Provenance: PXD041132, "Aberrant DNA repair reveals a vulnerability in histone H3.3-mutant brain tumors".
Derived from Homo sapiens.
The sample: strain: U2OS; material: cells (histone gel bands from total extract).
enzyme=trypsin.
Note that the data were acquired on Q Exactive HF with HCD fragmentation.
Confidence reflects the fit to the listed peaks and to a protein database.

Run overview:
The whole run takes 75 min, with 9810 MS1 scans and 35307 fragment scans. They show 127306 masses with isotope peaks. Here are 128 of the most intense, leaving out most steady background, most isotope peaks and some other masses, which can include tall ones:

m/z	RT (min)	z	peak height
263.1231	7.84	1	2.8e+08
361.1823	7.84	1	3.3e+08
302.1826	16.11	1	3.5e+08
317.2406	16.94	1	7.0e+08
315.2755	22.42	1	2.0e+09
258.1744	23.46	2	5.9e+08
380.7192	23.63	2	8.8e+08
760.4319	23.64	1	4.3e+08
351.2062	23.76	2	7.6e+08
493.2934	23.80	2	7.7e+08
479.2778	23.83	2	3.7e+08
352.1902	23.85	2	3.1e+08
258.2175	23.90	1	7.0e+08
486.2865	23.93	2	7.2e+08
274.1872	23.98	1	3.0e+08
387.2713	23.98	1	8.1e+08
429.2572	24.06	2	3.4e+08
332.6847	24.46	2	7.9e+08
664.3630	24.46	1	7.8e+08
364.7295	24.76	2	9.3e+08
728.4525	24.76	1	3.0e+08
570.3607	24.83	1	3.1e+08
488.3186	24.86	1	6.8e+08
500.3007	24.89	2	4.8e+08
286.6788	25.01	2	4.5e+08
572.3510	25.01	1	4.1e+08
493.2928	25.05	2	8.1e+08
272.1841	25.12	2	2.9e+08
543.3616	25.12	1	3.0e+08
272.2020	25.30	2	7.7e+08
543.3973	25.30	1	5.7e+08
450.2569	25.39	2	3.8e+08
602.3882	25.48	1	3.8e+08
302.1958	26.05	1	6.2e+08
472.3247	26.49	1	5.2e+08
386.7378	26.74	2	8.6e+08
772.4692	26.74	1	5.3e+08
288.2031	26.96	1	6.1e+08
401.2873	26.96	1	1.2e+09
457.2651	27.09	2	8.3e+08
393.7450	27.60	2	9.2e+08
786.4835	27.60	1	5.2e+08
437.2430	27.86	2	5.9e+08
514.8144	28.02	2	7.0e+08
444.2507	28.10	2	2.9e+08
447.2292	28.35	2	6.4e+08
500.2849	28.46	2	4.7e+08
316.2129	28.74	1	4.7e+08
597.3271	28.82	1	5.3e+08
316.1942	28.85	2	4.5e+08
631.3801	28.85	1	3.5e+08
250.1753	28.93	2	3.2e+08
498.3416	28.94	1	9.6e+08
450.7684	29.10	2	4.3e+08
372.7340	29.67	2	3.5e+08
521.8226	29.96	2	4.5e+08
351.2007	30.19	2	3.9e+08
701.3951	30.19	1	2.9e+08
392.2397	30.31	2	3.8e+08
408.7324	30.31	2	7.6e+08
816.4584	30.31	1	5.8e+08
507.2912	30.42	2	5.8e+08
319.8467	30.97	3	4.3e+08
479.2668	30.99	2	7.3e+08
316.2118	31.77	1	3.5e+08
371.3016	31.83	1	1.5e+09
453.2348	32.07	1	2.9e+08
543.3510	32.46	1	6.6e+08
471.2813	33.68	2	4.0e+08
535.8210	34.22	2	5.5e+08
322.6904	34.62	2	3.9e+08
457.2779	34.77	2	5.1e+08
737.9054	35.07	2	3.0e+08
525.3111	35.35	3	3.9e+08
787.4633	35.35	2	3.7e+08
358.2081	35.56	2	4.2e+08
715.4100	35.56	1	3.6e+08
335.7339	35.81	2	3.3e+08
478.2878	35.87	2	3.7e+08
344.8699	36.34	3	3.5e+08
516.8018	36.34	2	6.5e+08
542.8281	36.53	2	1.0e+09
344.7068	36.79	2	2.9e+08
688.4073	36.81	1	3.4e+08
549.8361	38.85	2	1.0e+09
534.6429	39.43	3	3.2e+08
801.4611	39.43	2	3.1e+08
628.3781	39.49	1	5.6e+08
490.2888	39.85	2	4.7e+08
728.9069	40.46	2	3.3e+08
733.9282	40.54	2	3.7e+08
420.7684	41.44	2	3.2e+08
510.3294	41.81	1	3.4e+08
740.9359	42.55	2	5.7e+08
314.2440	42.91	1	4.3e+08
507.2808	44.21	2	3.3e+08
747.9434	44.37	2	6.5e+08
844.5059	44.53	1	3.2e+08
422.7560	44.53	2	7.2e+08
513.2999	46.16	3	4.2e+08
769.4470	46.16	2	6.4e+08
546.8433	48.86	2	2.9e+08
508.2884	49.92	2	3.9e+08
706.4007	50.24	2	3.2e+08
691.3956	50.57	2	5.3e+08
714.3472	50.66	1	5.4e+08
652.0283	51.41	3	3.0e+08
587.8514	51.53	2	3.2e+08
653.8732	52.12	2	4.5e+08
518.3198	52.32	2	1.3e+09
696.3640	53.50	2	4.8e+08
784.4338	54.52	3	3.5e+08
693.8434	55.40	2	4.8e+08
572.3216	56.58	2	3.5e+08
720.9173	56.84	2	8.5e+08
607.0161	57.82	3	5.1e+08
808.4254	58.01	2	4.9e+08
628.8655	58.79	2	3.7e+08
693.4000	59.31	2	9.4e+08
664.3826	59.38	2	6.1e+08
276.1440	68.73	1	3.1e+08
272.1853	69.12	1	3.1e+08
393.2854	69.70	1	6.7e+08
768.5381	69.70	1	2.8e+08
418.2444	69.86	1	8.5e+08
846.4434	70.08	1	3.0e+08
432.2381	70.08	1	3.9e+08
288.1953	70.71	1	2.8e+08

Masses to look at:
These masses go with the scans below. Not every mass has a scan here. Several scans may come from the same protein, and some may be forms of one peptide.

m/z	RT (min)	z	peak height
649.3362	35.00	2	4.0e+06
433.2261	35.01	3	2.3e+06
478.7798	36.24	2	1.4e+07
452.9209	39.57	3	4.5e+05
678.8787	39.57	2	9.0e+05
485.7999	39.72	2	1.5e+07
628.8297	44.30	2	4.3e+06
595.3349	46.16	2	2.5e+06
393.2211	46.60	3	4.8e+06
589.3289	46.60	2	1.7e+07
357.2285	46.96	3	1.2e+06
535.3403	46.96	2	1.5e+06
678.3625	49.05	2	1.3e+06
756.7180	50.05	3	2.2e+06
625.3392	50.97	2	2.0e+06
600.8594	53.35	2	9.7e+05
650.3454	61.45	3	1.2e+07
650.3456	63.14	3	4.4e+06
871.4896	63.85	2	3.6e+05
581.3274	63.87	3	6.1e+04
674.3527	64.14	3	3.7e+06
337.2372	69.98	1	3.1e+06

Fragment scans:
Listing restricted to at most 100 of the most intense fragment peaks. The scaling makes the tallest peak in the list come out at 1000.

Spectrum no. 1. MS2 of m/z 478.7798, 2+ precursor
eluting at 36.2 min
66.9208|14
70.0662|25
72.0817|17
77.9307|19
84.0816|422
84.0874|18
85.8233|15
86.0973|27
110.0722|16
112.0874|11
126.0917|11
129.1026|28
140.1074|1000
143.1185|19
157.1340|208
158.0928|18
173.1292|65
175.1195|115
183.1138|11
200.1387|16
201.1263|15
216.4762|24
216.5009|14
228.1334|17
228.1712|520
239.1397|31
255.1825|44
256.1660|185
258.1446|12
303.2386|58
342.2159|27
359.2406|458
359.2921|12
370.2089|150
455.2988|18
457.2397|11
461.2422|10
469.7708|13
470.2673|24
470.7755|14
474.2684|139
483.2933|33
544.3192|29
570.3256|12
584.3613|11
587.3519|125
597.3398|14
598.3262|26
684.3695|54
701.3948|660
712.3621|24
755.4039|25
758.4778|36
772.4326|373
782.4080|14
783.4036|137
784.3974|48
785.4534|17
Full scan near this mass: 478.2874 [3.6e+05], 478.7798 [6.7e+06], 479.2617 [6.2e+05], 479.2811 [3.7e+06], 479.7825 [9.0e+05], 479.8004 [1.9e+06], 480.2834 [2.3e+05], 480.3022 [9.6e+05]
Call: K(prop)ANLDK(prop)R (fairly high, 85%); else (prop)-KANLDK(prop)R (very low, 5%)
Localization is not certain.
From: eIF5-mimic protein 1 (BZW2, Q9Y6E2)
What each peak is (top candidate):
imm L/I	86.0973
imm R-NH3	112.0874
a1	157.1340
y1-NH3	158.0928
y1	175.1195
NL-CO internal	200.1387
NL internal	228.1334
a2	228.1712
b2-NH3	239.1397
b2	256.1660
a3	342.2159
y2	359.2406
b3	370.2089
a4	455.2988
y3-NH3	457.2397
precursor-H2O++	469.7708
precursor-NH3++	470.2673
y3	474.2684
b4	483.2933
y4-NH3	570.3256
y4	587.3519
b5	598.3262
y5-NH3	684.3695
y5	701.3948
y6-NH3	755.4039
y6	772.4326

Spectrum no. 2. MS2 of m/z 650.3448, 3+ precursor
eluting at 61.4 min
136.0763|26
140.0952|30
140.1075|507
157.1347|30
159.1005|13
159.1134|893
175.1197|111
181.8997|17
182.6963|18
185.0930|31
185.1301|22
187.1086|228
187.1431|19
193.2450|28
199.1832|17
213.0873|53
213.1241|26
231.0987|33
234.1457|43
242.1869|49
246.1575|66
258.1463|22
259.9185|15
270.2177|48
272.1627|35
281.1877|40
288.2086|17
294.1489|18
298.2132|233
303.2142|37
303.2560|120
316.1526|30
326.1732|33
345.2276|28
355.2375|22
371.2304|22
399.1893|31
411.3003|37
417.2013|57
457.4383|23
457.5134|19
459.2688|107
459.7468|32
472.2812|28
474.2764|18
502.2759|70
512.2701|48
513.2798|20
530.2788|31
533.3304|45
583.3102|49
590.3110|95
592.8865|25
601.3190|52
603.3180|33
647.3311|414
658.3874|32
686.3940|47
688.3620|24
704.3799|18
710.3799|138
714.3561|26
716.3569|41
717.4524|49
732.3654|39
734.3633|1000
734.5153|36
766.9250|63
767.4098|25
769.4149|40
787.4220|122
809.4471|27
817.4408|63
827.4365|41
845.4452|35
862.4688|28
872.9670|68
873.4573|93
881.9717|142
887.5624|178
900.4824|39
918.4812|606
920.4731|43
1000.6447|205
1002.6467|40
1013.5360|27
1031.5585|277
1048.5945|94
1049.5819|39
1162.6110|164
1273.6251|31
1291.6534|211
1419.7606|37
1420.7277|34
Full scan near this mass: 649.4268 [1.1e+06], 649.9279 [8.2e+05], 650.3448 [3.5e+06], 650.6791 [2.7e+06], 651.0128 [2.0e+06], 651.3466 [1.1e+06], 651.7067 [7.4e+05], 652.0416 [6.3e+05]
Call: SVETLKEMIK(prop)SGMNVAR (fairly high, 90%)
From: Pyruvate kinase PKM (PKM, P14618)
What each peak is:
a2	159.1134
y1	175.1197
b2	187.1086
ET-H2O internal	213.0873
ET internal	231.0987
LK internal	242.1869
y2	246.1575
KE internal	258.1463
IK(prop)-CO internal	270.2177
K(prop)S internal	272.1627
IK(prop) internal	298.2132
b3	316.1526
y3	345.2276
LKE internal	371.2304
b4-H2O	399.1893
b4	417.2013
y4	459.2688
y8++	459.7468
ETLK internal	472.2812
b5-H2O	512.2701
b5	530.2788
y5	590.3110
y6	647.3311
b6	658.3874
y12++	710.3799
y7-H2O	716.3569
y7	734.3633
y13++	766.9250
b7-H2O	769.4149
b7	787.4220
y14++	817.4408
y15-H2O++	872.9670
y15-NH3++	873.4573
y15++	881.9717
y8-H2O	900.4824
y8	918.4812
b9-H2O	1013.5360
b9	1031.5585
y10	1162.6110
y11	1291.6534
y12	1419.7606

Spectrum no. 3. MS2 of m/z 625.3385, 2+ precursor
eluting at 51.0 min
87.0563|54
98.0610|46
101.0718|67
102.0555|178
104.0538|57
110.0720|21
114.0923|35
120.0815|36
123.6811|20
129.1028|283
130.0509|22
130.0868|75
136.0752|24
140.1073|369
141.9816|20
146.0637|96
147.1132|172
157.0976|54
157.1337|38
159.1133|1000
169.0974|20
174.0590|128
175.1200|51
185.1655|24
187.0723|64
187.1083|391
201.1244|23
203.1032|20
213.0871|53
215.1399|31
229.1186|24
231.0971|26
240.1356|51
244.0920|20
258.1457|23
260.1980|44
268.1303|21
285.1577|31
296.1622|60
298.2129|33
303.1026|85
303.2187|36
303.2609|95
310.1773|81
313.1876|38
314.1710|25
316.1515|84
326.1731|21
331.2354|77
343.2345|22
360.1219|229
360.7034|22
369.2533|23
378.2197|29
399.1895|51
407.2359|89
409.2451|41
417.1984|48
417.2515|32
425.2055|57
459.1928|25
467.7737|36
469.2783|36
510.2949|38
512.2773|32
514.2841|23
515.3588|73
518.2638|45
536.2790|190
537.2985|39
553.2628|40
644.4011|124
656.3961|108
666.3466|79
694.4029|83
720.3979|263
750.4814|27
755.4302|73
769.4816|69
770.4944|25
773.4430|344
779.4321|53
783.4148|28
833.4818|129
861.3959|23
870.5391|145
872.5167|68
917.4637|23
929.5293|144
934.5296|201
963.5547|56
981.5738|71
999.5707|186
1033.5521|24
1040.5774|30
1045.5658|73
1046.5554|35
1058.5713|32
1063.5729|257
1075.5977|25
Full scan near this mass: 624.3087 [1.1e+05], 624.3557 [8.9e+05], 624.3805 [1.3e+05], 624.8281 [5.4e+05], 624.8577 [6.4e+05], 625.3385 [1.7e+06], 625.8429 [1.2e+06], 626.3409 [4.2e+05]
Against scan 2, this peptide measures about 699.35 Da lighter. The peaks in common include scan 2's b2, b3 and b4. Moved by the same mass, divided by the ion's charge: scan 2's y12 to 720.3979 (y5 here), y12++ to 360.7034 (y5++ here), y14++ to 467.7737 (y7++ here).
Call: SVETLK(prop)EM(ox)IK (fairly high, 90%)
From: Pyruvate kinase PKM (PKM, P14618)
What each peak is:
imm E	102.0555
imm M	104.0538
y1-H2O	129.1028
y1-NH3	130.0868
y1	147.1132
a2	159.1133
b2-H2O	169.0974
b2	187.1083
y2	260.1980
b3	316.1515
y3-CH4SO	343.2345
y5++	360.7034
b4-H2O	399.1895
y3	407.2359
b4	417.1984
y7++	467.7737
b5-H2O	512.2773
y4-H2O	518.2638
y4	536.2790
y5-CH4SO	656.3961
y5	720.3979
y6-CH4SO	769.4816
y6	833.4818
y7	934.5296
y8-CH4SO	999.5707
y8-H2O	1045.5658
y8-NH3	1046.5554
y8	1063.5729

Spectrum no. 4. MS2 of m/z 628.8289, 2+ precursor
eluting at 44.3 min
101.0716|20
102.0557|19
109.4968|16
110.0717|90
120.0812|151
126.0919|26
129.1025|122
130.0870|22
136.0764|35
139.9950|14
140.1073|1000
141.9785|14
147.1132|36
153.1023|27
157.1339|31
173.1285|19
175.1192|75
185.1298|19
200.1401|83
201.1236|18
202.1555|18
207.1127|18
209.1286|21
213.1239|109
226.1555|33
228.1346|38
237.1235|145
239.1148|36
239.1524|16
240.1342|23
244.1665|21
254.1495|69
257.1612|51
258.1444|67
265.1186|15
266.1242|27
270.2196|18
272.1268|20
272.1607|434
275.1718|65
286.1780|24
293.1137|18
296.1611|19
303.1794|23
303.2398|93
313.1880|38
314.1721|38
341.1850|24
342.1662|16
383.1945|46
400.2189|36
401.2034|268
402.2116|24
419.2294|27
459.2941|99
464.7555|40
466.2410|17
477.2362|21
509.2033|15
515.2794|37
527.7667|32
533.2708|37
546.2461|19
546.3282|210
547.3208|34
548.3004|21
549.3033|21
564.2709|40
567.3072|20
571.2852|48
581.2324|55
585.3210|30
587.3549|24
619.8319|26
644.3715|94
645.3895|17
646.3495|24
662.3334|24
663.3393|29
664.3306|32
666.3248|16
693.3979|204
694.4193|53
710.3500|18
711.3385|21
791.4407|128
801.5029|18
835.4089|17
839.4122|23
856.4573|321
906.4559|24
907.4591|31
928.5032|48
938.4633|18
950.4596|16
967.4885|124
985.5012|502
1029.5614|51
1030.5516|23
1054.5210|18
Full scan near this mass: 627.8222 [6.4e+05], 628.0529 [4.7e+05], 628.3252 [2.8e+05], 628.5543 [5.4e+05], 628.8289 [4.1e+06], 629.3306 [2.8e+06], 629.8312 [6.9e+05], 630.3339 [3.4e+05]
Call: SK(prop)EYFSK(prop)QK (fairly high, 90%)
From: Peroxiredoxin-1 (PRDX1, Q06830)
What each peak is:
imm Q	101.0716
imm E	102.0557
imm F	120.0812
y1-H2O	129.1025
y1-NH3	130.0870
imm Y	136.0764
y1	147.1132
a2	244.1665
b2-H2O	254.1495
y2-H2O	257.1612
y2-NH3	258.1444
EY-CO internal	265.1186
b2	272.1607
y2	275.1718
K(prop)E-CO internal	286.1780
EY internal	293.1137
K(prop)E-H2O internal	296.1611
K(prop)Q internal	313.1880
K(prop)E internal	314.1721
b3-H2O	383.1945
SK(prop)Q internal	400.2189
b3	401.2034
FSK(prop) internal	419.2294
y3	459.2941
K(prop)EY internal	477.2362
y4	546.3282
b4	564.2709
y8++	585.3210
precursor-H2O++	619.8319
y5	693.3979
b5	711.3385
y6	856.4573
y7-H2O	967.4885
y7	985.5012

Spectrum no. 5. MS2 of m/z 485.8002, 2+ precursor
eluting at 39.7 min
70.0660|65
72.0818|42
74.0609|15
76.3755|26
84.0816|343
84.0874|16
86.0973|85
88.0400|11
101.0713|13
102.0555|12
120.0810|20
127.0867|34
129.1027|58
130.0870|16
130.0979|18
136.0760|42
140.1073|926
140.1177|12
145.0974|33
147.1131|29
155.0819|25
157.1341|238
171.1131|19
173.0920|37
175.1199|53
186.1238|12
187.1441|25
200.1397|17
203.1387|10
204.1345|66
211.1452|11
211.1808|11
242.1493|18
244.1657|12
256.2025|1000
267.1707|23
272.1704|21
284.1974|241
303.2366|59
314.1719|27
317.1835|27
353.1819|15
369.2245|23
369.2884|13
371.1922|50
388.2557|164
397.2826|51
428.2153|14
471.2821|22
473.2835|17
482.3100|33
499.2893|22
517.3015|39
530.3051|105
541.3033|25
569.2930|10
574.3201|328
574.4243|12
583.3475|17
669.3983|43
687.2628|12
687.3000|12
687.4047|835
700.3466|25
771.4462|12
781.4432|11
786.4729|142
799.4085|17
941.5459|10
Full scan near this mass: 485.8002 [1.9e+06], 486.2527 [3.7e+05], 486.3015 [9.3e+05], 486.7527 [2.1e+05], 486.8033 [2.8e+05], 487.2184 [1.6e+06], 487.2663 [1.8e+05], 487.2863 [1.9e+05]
Call: K(prop)VLGEK(prop)GK (fairly high, 90%)
From: Pyruvate kinase PKM (PKM, P14618)
What each peak is:
imm V	72.0818
imm K-NH3	84.0816
imm L/I	86.0973
imm E	102.0555
y1-H2O	129.1027
y1-NH3	130.0870
y1	147.1131
a1	157.1341
LG internal	171.1131
y2-H2O	186.1238
y2	204.1345
K(prop)G internal	242.1493
a2	256.2025
b2-NH3	267.1707
b2	284.1974
EK(prop) internal	314.1719
GEK(prop)-H2O internal	353.1819
a3	369.2884
GEK(prop) internal	371.1922
y3	388.2557
b3	397.2826
GEK(prop)G internal	428.2153
y4-H2O	499.2893
y4	517.3015
y5	574.3201
b5	583.3475
y6-H2O	669.3983
y6	687.4047
y7	786.4729

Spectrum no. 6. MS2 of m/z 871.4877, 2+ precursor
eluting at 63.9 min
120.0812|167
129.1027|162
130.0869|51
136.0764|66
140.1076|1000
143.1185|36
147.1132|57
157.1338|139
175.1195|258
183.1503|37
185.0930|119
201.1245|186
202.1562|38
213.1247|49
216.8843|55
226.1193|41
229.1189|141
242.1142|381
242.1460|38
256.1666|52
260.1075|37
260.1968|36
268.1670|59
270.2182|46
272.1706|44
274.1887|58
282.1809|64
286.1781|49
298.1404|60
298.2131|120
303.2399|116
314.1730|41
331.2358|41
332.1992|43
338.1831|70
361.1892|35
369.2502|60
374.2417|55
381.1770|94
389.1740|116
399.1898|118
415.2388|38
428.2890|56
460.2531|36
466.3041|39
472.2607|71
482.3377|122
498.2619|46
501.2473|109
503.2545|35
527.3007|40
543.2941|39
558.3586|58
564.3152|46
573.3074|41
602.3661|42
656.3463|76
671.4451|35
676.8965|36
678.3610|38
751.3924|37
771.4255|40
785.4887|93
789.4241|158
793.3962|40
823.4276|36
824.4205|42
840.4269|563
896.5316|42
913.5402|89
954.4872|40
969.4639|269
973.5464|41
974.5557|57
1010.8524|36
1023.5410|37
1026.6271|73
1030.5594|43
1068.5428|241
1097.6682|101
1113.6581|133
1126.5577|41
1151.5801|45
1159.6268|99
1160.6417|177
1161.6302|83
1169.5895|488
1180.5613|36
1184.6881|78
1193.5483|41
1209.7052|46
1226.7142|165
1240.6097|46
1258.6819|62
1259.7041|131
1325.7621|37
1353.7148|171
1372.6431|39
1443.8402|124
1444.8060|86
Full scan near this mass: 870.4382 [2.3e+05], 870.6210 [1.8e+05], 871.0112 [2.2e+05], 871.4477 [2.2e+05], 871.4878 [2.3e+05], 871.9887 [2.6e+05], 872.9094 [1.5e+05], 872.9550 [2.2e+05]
Call: DLSTVEALQNLK(prop)NLK (fairly high, 90%)
From: Acidic leucine-rich nuclear phosphoprotein 32 family member E (ANP32E, Q9BTT0)
What each peak is:
y1-H2O	129.1027
y1-NH3	130.0869
y1	147.1132
a2	201.1245
b2	229.1189
y2	260.1968
b3-H2O	298.1404
y3	374.2417
b4-H2O	399.1898
b5-H2O	498.2619
y4	558.3586
y5	671.4451
y6	785.4887
b14-H2O++	789.4241
y7-NH3	896.5316
y7	913.5402
y8	1026.6271
y9	1097.6682
y10-NH3	1209.7052
y10	1226.7142
y11	1325.7621

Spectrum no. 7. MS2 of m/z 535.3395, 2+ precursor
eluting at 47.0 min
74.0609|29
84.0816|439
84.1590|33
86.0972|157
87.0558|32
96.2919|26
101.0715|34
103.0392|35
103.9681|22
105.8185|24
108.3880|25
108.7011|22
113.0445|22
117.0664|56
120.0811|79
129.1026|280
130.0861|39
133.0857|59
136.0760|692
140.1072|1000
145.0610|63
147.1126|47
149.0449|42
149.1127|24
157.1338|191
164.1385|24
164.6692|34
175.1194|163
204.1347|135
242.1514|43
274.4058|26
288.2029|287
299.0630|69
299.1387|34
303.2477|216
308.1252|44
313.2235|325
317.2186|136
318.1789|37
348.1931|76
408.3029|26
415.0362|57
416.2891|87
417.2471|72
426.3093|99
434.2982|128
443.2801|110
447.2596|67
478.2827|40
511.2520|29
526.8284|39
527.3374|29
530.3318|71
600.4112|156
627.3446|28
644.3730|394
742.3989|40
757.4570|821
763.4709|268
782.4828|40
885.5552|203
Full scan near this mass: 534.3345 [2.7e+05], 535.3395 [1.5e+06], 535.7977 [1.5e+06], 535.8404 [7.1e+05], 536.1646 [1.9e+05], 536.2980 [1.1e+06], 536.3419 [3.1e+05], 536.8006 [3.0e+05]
Call: K(prop)KINLELR (fairly high, 85%)
From: Acidic leucine-rich nuclear phosphoprotein 32 family member E (ANP32E, Q9BTT0)
What each peak is:
imm K-NH3	84.0816
imm L/I	86.0972
imm N	87.0558
a1	157.1338
y1	175.1194
y2	288.2029
b2	313.2235
b3-H2O	408.3029
y3	417.2471
b3	426.3093
y7++	443.2801
precursor-NH3++	526.8284
y4	530.3318
y5-NH3	627.3446
y5	644.3730
y6	757.4570
b6	782.4828
y7	885.5552

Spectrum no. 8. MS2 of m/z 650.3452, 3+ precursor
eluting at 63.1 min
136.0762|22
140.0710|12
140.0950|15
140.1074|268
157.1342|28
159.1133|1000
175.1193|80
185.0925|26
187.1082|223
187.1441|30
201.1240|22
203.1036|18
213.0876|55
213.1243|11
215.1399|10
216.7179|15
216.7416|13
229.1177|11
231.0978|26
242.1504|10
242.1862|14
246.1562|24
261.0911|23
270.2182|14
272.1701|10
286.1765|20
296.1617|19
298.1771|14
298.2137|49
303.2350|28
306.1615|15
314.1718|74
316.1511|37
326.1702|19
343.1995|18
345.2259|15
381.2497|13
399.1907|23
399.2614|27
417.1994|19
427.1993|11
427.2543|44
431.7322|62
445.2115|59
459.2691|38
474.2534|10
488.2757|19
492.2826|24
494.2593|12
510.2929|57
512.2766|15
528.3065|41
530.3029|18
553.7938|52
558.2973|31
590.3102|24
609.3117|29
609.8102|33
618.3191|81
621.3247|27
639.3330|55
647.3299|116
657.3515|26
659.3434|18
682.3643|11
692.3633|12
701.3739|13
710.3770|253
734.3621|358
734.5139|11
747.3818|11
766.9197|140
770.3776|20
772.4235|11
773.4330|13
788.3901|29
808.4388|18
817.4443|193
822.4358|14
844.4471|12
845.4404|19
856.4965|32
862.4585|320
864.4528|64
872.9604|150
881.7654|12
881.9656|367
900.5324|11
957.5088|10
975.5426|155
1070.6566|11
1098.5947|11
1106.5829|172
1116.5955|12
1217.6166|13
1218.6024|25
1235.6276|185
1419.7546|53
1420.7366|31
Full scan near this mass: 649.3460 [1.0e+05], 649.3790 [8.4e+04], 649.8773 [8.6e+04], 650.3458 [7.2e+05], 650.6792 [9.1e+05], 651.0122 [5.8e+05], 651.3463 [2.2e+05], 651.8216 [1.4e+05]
The same precursor as scan 2, but 2 min later. A modification may sit on another residue here, which would move the fragments between the two sites. The peaks in common include that scan's y5, y6, y7, y12, y12++, y13++, y14++ and y15++.
Call: SVETLK(prop)EMIKSGMNVAR (fairly high, 90%)
From: Pyruvate kinase PKM (PKM, P14618)
What each peak is:
a2	159.1133
y1	175.1193
b2	187.1082
TL-CO internal	187.1441
VE-CO internal	201.1240
ET-CO internal	203.1036
ET-H2O internal	213.0876
TL internal	215.1399
VE internal	229.1177
ET internal	231.0978
IK internal	242.1862
y2	246.1562
EM internal	261.0911
LK(prop)-CO internal	270.2182
K(prop)E-CO internal	286.1765
K(prop)E-H2O internal	296.1617
LK(prop) internal	298.2137
K(prop)E internal	314.1718
b3	316.1511
y3	345.2259
TLK(prop)-H2O internal	381.2497
b4-H2O	399.1907
TLK(prop) internal	399.2614
b4	417.1994
K(prop)EM-H2O internal	427.1993
LK(prop)E internal	427.2543
y8++	431.7322
K(prop)EM internal	445.2115
y4	459.2691
y9++	488.2757
b5-H2O	512.2766
ETLK(prop) internal	528.3065
y10++	553.7938
LK(prop)EM internal	558.2973
y5	590.3102
y11-H2O++	609.3117
y11-H2O++ iso1	609.8102
y11++	618.3191
y6	647.3299
y12-H2O++	701.3739
y12++	710.3770
y7	734.3621
y13++	766.9197
y14-H2O++	808.4388
y14++	817.4443
y8-H2O	844.4471
y8	862.4585
y15-H2O++	872.9604
y15++	881.9656
y9	975.5426
y10	1106.5829
y11-H2O	1217.6166
y11-NH3	1218.6024
y11	1235.6276
y12	1419.7546

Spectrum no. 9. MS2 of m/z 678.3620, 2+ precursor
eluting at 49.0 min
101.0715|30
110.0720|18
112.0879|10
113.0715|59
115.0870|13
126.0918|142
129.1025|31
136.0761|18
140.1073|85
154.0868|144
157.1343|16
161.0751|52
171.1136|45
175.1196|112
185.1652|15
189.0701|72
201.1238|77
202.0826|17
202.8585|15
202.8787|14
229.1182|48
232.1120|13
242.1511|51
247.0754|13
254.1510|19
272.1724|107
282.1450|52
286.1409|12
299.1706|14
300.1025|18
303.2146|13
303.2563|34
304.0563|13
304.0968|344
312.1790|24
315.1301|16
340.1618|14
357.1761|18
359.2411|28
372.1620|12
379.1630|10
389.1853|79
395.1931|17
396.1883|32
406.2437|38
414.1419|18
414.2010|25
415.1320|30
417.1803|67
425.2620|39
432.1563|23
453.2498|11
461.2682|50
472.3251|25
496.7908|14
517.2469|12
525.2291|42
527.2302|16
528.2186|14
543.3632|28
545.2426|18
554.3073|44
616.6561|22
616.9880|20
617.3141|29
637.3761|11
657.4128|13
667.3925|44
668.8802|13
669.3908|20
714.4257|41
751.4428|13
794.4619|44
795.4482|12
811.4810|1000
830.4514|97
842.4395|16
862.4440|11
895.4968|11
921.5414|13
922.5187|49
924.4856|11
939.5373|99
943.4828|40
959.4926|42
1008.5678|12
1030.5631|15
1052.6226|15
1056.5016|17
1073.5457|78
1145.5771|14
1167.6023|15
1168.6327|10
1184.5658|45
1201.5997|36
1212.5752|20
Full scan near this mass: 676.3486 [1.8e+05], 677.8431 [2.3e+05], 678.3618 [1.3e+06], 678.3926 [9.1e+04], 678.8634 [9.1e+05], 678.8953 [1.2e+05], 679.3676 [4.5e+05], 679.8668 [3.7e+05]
Call: GMDLQPGNALK(prop)R (fairly high, 90%)
From: Leucine-rich repeat-containing protein 47 (LRRC47, Q8N1G4)
What each peak is:
imm Q	101.0715
imm R-NH3	112.0879
a2	161.0751
y1	175.1196
b2	189.0701
DL-CO internal	201.1238
DL internal	229.1182
LQ internal	242.1511
MD internal	247.0754
NAL internal	299.1706
b3	304.0968
PGNA internal	340.1618
DLQ internal	357.1761
y2	359.2411
a4	389.1853
y7++	406.2437
b4	417.1803
PGNAL internal	453.2498
y3	472.3251
a5	517.2469
b5-H2O	527.2302
b5-NH3	528.2186
y4	543.3632
b5	545.2426
y6	714.4257
y7	811.4810
y8-NH3	922.5187
y8	939.5373
y9	1052.6226

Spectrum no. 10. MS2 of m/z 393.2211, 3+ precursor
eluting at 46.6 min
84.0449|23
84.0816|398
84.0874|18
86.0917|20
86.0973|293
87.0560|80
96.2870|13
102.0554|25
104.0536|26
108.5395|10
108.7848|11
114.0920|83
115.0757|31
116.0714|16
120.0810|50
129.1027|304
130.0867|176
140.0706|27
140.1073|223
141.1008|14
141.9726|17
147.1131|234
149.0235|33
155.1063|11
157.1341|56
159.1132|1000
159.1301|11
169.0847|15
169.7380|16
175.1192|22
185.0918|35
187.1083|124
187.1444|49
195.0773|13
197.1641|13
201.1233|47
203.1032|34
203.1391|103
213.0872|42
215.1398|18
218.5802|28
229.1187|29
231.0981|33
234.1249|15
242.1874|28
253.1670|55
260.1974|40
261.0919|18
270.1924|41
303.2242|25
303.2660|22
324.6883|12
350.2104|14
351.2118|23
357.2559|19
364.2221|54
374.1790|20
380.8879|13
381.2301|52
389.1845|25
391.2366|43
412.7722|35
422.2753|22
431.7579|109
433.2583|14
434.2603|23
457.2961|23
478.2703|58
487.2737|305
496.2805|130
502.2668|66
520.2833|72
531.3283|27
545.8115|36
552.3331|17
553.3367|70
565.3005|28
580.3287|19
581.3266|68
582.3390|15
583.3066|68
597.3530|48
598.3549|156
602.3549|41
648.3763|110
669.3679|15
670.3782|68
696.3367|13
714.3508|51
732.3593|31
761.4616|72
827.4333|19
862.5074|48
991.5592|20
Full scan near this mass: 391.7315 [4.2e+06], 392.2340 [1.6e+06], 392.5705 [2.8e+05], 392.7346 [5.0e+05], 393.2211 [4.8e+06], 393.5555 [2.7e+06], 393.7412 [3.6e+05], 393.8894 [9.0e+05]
Compared with scan 3, this peptide measures about 72.02 Da lighter. Recurring here: that scan's b2, y1 and y2. Shifted by that mass, divided by the ion's charge: scan 3's y5 to 648.3763, y5++ to 324.6883, y6 to 761.4616, y7 to 862.5074, y7++ to 431.7579.
Call: SVETLKEMIK (high, 99%)
From: Pyruvate kinase PKM (PKM, P14618)
What each peak is:
imm E-H2O	84.0449
imm K-NH3	84.0816
imm L/I	86.0973
imm E	102.0554
imm M	104.0536
y1-H2O	129.1027
y1-NH3	130.0867
y1	147.1131
a2	159.1132
b2	187.1083
TL-CO internal	187.1444
VE-CO internal	201.1233
ET-CO internal	203.1032
ET-H2O internal	213.0872
TL internal	215.1398
VE internal	229.1187
ET internal	231.0981
y2-H2O	242.1874
y2	260.1974
EM internal	261.0919
y5++	324.6883
y6++	381.2301
KEM internal	389.1845
y3	391.2366
y7++	431.7579
y8-H2O++	487.2737
y8++	496.2805
y4-H2O	502.2668
y4	520.2833
y9++	545.8115
y5	648.3763
y6	761.4616
y7	862.5074
y8	991.5592

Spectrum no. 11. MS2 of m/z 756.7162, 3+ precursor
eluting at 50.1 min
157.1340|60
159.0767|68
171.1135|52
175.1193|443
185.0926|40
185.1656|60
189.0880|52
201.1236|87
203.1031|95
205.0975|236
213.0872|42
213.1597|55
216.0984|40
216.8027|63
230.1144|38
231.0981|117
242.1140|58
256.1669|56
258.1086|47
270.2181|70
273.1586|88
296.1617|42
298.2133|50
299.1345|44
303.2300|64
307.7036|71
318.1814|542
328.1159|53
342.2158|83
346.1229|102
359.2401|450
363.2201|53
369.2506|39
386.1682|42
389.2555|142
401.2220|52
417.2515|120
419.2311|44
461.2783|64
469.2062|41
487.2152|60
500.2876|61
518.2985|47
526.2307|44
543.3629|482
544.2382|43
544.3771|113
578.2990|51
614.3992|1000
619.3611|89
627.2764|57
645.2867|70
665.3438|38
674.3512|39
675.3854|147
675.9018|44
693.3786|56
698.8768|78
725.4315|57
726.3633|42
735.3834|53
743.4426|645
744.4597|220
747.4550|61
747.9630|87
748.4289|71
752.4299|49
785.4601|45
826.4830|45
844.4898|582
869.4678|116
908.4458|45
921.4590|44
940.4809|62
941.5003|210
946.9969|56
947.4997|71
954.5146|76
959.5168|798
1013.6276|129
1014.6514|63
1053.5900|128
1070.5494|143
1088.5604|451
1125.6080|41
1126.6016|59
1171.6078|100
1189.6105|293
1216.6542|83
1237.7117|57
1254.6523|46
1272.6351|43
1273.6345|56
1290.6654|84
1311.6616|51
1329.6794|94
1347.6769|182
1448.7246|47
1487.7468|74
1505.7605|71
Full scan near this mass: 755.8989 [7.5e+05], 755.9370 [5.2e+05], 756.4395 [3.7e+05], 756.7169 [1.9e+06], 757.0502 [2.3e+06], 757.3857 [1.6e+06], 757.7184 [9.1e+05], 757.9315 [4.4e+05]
Call: FGIVTSSAGTGTTEDTEAK(prop)K(prop)R (fairly high, 90%)
From: SAP domain-containing ribonucleoprotein (SARNP, P82979)
What each peak is:
SA internal	159.0767
GI internal	171.1135
y1	175.1193
TT-H2O internal	185.0926
IV-CO internal	185.1656
TS internal	189.0880
VT internal	201.1236
TT internal	203.1031
b2	205.0975
TE-H2O internal	213.0872
IV internal	213.1597
SAG internal	216.0984
AGT internal	230.1144
TE internal	231.0981
AK(prop) internal	256.1669
y4++	307.7036
b3	318.1814
TED-H2O internal	328.1159
y2-NH3	342.2158
TED internal	346.1229
y2	359.2401
y5-H2O++	363.2201
K(prop)K(prop) internal	369.2506
a4	389.2555
b4	417.2515
b5-H2O	500.2876
b5	518.2985
y3	543.3629
y4	614.3992
y11-H2O++	665.3438
y5-H2O	725.4315
y5	743.4426
y6-H2O	826.4830
y6	844.4898
y7-H2O	941.5003
y7	959.5168
y8-H2O	1070.5494
y8	1088.5604
y9-H2O	1171.6078
y9	1189.6105
y10-H2O	1272.6351
y10-NH3	1273.6345
y10	1290.6654
y11	1347.6769
y12	1448.7246
y13-H2O	1487.7468
y13	1505.7605

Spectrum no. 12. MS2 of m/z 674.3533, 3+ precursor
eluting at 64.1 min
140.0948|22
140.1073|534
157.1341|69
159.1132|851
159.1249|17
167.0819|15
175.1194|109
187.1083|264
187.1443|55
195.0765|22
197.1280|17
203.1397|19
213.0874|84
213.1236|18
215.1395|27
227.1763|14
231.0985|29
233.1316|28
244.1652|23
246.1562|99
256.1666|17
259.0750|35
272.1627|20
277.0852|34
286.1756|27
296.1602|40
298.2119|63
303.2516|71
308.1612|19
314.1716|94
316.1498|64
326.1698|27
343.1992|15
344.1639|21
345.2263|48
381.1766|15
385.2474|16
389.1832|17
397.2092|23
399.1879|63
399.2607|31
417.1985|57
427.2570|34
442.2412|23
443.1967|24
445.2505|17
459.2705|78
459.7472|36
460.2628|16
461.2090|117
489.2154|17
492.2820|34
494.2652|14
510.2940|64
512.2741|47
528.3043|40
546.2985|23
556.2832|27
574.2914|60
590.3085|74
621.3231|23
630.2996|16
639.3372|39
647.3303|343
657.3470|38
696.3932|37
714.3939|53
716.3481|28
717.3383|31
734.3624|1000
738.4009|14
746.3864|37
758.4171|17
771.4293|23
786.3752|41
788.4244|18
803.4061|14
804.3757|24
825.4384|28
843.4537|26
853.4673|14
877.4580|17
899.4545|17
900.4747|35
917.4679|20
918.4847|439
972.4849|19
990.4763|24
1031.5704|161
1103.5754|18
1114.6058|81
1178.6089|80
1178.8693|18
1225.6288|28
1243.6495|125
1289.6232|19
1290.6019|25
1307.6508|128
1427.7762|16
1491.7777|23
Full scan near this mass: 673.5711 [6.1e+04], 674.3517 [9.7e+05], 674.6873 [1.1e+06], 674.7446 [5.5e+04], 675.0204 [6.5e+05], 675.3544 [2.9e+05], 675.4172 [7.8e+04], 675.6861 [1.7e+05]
Against scan 8, this peptide measures about 72.02 Da heavier. Shared peaks include that scan's b4, y1, y2, y3, y4, y5, y6 and y7. Shifted by that mass, divided by the ion's charge: scan 8's y10 to 1178.6089, y11 to 1307.6508, y12 to 1491.7777, y12++ to 746.3864, y14++ to 853.4673.
Call: SVETLK(prop)EM(ox)IK(prop)SGMNVAR (fairly high, 90%)
From: Pyruvate kinase PKM (PKM, P14618)
What each peak is:
a2	159.1132
y1	175.1194
b2	187.1083
TL-CO internal	187.1443
TL-H2O internal	197.1280
ET-H2O internal	213.0874
TL internal	215.1395
ET internal	231.0985
K(prop)S-CO internal	244.1652
y2	246.1562
EM(ox)-H2O internal	259.0750
K(prop)S internal	272.1627
EM(ox) internal	277.0852
K(prop)E-CO internal	286.1756
K(prop)E-H2O internal	296.1602
LK(prop) internal	298.2119
K(prop)E internal	314.1716
b3	316.1498
y3	345.2263
IK(prop)S internal	385.2474
b4-H2O	399.1879
TLK(prop) internal	399.2607
b4	417.1985
LK(prop)E internal	427.2570
y4-NH3	442.2412
K(prop)EM(ox)-H2O internal	443.1967
M(ox)IK(prop) internal	445.2505
y4	459.2705
y8++	459.7472
K(prop)EM(ox) internal	461.2090
b5-H2O	512.2741
ETLK(prop) internal	528.3043
LK(prop)EM(ox) internal	574.2914
y5	590.3085
y6-NH3	630.2996
y6	647.3303
b6-H2O	696.3932
b6	714.3939
y7-H2O	716.3481
y7-NH3	717.3383
y7	734.3624
y12++	746.3864
b7-H2O	825.4384
b7	843.4537
y14++	853.4673
y8-H2O	900.4747
y8	918.4847
b8-H2O	972.4849
b8	990.4763
y9	1031.5704
b9	1103.5754
y10-CH4SO	1114.6058
y10	1178.6089
y11-CH4SO	1243.6495
y11-H2O	1289.6232
y11-NH3	1290.6019
y11	1307.6508
y12-CH4SO	1427.7762
y12	1491.7777

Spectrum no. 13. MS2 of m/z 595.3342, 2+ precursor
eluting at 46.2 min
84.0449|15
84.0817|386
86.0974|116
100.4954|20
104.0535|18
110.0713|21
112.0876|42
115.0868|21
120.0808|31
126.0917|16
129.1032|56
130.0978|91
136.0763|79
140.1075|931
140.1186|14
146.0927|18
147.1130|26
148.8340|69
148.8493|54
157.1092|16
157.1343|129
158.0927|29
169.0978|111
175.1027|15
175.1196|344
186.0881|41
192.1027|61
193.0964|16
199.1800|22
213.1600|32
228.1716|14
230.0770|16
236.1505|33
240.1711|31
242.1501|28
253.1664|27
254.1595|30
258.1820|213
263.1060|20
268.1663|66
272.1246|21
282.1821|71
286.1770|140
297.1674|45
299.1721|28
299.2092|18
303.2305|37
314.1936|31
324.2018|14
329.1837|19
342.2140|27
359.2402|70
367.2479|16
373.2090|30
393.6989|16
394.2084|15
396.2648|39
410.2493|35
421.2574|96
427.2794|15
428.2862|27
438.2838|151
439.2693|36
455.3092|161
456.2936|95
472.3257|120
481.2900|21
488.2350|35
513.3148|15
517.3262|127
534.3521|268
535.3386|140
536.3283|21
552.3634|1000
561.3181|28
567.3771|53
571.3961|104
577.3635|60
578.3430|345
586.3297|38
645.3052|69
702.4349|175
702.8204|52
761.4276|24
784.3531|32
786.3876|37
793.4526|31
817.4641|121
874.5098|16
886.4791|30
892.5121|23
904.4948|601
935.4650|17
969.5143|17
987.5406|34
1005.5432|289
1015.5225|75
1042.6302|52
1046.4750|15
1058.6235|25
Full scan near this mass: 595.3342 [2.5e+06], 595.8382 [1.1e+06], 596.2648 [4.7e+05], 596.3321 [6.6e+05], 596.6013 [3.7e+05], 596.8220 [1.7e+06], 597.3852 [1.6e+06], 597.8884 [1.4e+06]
Call: K(prop)TSDMVLK(prop)R (fairly high, 90%)
From: Kinetochore-associated protein NSL1 homolog (NSL1, Q96IY1)
What each peak is:
imm L/I	86.0974
imm M	104.0535
imm R-NH3	112.0876
y1-H2O	157.1092
a1	157.1343
y1-NH3	158.0927
y1	175.1196
a2	258.1820
b2-H2O	268.1663
b2	286.1770
y2-NH3	342.2140
y2	359.2402
b3	373.2090
y3	472.3257
b4	488.2350
y4	571.3961
precursor-H2O++	586.3297
y5	702.4349
y6	817.4641
y7-H2O	886.4791
y7	904.4948
y8-H2O	987.5406
y8	1005.5432

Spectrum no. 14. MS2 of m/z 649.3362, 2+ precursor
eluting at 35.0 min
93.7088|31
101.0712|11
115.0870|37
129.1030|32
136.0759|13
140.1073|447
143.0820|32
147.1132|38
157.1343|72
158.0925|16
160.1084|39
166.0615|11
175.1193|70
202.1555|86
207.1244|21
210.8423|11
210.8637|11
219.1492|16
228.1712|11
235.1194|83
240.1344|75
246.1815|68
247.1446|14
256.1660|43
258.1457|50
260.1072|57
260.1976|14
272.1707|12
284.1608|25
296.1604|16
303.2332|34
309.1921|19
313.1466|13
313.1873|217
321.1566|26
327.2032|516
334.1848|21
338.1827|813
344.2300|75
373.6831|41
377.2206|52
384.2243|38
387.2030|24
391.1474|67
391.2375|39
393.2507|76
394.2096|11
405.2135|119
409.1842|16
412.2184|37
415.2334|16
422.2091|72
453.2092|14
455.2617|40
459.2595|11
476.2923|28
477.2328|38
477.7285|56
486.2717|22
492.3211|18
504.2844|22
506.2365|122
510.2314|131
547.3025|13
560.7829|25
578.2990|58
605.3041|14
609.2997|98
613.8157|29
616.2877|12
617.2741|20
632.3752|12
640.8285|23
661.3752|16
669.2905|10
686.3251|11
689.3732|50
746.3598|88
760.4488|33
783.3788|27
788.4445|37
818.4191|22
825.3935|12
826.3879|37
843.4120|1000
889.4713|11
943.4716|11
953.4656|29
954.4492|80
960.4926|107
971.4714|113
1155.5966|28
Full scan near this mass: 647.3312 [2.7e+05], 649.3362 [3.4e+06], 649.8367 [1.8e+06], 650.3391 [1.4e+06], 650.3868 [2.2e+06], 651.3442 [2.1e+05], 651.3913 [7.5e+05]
Call: AAK(prop)QPHVGDYR (fairly high, 90%)
From: Proteasome activator complex subunit 1 (PSME1, Q06323)
What each peak is:
imm Q	101.0712
a2	115.0870
imm Y	136.0759
b2	143.0820
y1-NH3	158.0925
y1	175.1193
PH-CO internal	207.1244
AK(prop)-CO internal	228.1712
PH internal	235.1194
AK(prop) internal	256.1660
b3-H2O	309.1921
K(prop)Q internal	313.1873
y2-NH3	321.1566
b3	327.2032
y2	338.1827
y6++	373.6831
AK(prop)Q internal	384.2243
HVGD internal	409.1842
y7++	422.2091
y3	453.2092
b4	455.2617
y8-H2O++	477.2328
y8-NH3++	477.7285
PHVGD internal	506.2365
y4	510.2314
K(prop)QPH internal	547.3025
y9++	578.2990
y10-NH3++	605.3041
y5	609.2997
y10++	613.8157
precursor-NH3++	640.8285
a6	661.3752
b6	689.3732
y6	746.3598
a7	760.4488
b7	788.4445
y7-H2O	825.3935
y7-NH3	826.3879
y7	843.4120
b9-NH3	943.4716
y8-H2O	953.4656
y8-NH3	954.4492
b9	960.4926
y8	971.4714
y9	1155.5966

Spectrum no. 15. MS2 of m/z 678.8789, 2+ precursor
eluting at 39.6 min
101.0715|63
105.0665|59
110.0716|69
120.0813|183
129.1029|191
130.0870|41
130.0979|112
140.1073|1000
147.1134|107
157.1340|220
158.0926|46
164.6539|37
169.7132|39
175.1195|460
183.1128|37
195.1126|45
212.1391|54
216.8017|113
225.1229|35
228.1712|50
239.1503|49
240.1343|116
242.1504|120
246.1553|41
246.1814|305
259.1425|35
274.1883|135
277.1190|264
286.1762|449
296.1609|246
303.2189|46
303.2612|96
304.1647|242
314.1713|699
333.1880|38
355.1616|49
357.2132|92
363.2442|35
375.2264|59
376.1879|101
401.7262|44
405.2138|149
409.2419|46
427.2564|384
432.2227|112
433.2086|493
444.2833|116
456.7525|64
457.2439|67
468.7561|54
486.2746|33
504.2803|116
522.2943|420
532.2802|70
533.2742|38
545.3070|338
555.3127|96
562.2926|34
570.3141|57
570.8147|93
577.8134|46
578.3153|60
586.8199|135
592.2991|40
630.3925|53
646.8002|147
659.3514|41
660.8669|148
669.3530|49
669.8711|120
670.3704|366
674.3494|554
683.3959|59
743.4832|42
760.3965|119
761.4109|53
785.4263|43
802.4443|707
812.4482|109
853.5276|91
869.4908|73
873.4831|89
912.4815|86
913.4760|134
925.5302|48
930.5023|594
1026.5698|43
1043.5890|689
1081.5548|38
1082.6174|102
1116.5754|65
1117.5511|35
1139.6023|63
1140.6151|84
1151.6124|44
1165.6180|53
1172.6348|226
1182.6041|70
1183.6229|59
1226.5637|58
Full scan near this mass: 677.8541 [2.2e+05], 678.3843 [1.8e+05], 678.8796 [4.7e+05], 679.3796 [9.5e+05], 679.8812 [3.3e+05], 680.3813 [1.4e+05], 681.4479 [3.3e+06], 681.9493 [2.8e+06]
Call: K(prop)ELQKELQER (fairly high, 90%)
From: eIF5-mimic protein 1 (BZW2, Q9Y6E2)
What each peak is:
imm Q	101.0715
a1	157.1340
y1-NH3	158.0926
y1	175.1195
LQ internal	242.1504
a2	286.1762
b2-H2O	296.1609
y2	304.1647
b2	314.1713
y6++	401.7262
b3-H2O	409.2419
b3	427.2564
y3	432.2227
y7-H2O++	456.7525
y7-NH3++	457.2439
y8++	522.2943
y4	545.3070
b4	555.3127
y9-H2O++	577.8134
y9-H2O++ iso1	578.3153
y9++	586.8199
precursor-H2O++	669.8711
precursor-NH3++	670.3704
y5	674.3494
y6-NH3	785.4263
y6	802.4443
b6	812.4482
y7-H2O	912.4815
y7-NH3	913.4760
b7	925.5302
y7	930.5023
y8-NH3	1026.5698
y8	1043.5890
b9-NH3	1165.6180
y9	1172.6348

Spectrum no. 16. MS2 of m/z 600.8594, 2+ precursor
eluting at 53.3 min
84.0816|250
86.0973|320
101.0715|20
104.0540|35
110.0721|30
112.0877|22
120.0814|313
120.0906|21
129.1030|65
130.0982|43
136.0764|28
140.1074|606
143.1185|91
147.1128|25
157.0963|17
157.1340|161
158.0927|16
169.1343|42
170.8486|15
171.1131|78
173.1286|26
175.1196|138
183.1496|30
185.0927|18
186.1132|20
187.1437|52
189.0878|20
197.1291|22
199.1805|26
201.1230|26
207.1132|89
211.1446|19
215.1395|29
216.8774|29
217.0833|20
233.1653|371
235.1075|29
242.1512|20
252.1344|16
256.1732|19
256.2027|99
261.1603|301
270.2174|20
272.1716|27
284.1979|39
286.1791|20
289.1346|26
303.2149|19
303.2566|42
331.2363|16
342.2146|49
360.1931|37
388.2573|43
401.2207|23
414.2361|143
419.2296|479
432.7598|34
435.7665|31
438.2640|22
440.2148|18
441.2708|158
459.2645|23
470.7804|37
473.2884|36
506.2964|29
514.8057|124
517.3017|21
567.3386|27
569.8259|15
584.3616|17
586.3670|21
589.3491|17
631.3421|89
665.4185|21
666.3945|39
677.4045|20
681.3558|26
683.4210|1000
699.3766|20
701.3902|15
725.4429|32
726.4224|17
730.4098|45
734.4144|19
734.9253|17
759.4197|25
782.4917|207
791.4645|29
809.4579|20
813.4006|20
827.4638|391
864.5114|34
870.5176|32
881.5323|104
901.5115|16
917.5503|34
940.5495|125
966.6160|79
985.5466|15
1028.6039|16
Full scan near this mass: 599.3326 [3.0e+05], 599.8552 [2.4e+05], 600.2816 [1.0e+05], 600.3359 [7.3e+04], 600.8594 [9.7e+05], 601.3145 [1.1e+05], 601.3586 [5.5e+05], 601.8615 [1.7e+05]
Call: SFK(prop)VPLGK(prop)GR (fairly high, 90%)
From: Abasic site processing protein HMCES (HMCES, Q96FZ2)
What each peak is:
imm L/I	86.0973
imm R-NH3	112.0877
imm F	120.0814
y1-NH3	158.0927
y1	175.1196
a2	207.1132
b2	235.1075
y6++	342.2146
b3-H2O	401.2207
b3	419.2296
y4	473.2884
y5	586.3670
y6-NH3	666.3945
y6	683.4210
y7	782.4917
y8	966.6160

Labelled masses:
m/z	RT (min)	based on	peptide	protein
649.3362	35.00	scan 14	AAK(prop)QPHVGDYR	PSME1
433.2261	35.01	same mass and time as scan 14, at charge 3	AAK(prop)QPHVGDYR	PSME1
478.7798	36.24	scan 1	K(prop)ANLDK(prop)R (site uncertain)	BZW2
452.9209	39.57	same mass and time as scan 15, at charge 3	K(prop)ELQKELQER	BZW2
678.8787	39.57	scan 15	K(prop)ELQKELQER	BZW2
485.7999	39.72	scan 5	K(prop)VLGEK(prop)GK	PKM
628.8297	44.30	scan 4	SK(prop)EYFSK(prop)QK	PRDX1
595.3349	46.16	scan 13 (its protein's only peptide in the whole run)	K(prop)TSDMVLK(prop)R	NSL1 (rests on one peptide)
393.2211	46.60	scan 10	SVETLKEMIK	PKM
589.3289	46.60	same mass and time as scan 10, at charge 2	SVETLKEMIK	PKM
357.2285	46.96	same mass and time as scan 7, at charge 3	K(prop)KINLELR	ANP32E
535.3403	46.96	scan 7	K(prop)KINLELR	ANP32E
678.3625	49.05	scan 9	GMDLQPGNALK(prop)R	LRRC47
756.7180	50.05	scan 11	FGIVTSSAGTGTTEDTEAK(prop)K(prop)R	SARNP
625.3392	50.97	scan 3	SVETLK(prop)EM(ox)IK	PKM
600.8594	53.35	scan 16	SFK(prop)VPLGK(prop)GR	HMCES
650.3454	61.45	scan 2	SVETLKEMIK(prop)SGMNVAR	PKM
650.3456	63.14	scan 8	SVETLK(prop)EMIKSGMNVAR	PKM
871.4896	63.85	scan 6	DLSTVEALQNLK(prop)NLK	ANP32E
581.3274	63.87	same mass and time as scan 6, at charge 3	DLSTVEALQNLK(prop)NLK	ANP32E
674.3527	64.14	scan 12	SVETLK(prop)EM(ox)IK(prop)SGMNVAR	PKM
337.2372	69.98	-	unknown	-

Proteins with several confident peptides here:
- Scans 1 and 15: 2 peptides of eIF5-mimic protein 1 (BZW2, Q9Y6E2). These scans cover residues 209-215 and 256-265 of its 419 residues.
- Scans 2, 3, 5, 8, 10 and 12: 3 peptides of Pyruvate kinase PKM (PKM, P14618). These scans cover residues 57-73 and 256-263 of its 531 residues.
- Scans 6 and 7: 2 peptides of Acidic leucine-rich nuclear phosphoprotein 32 family member E (ANP32E, Q9BTT0). These scans cover residues 5-12 and 102-116 of its 268 residues.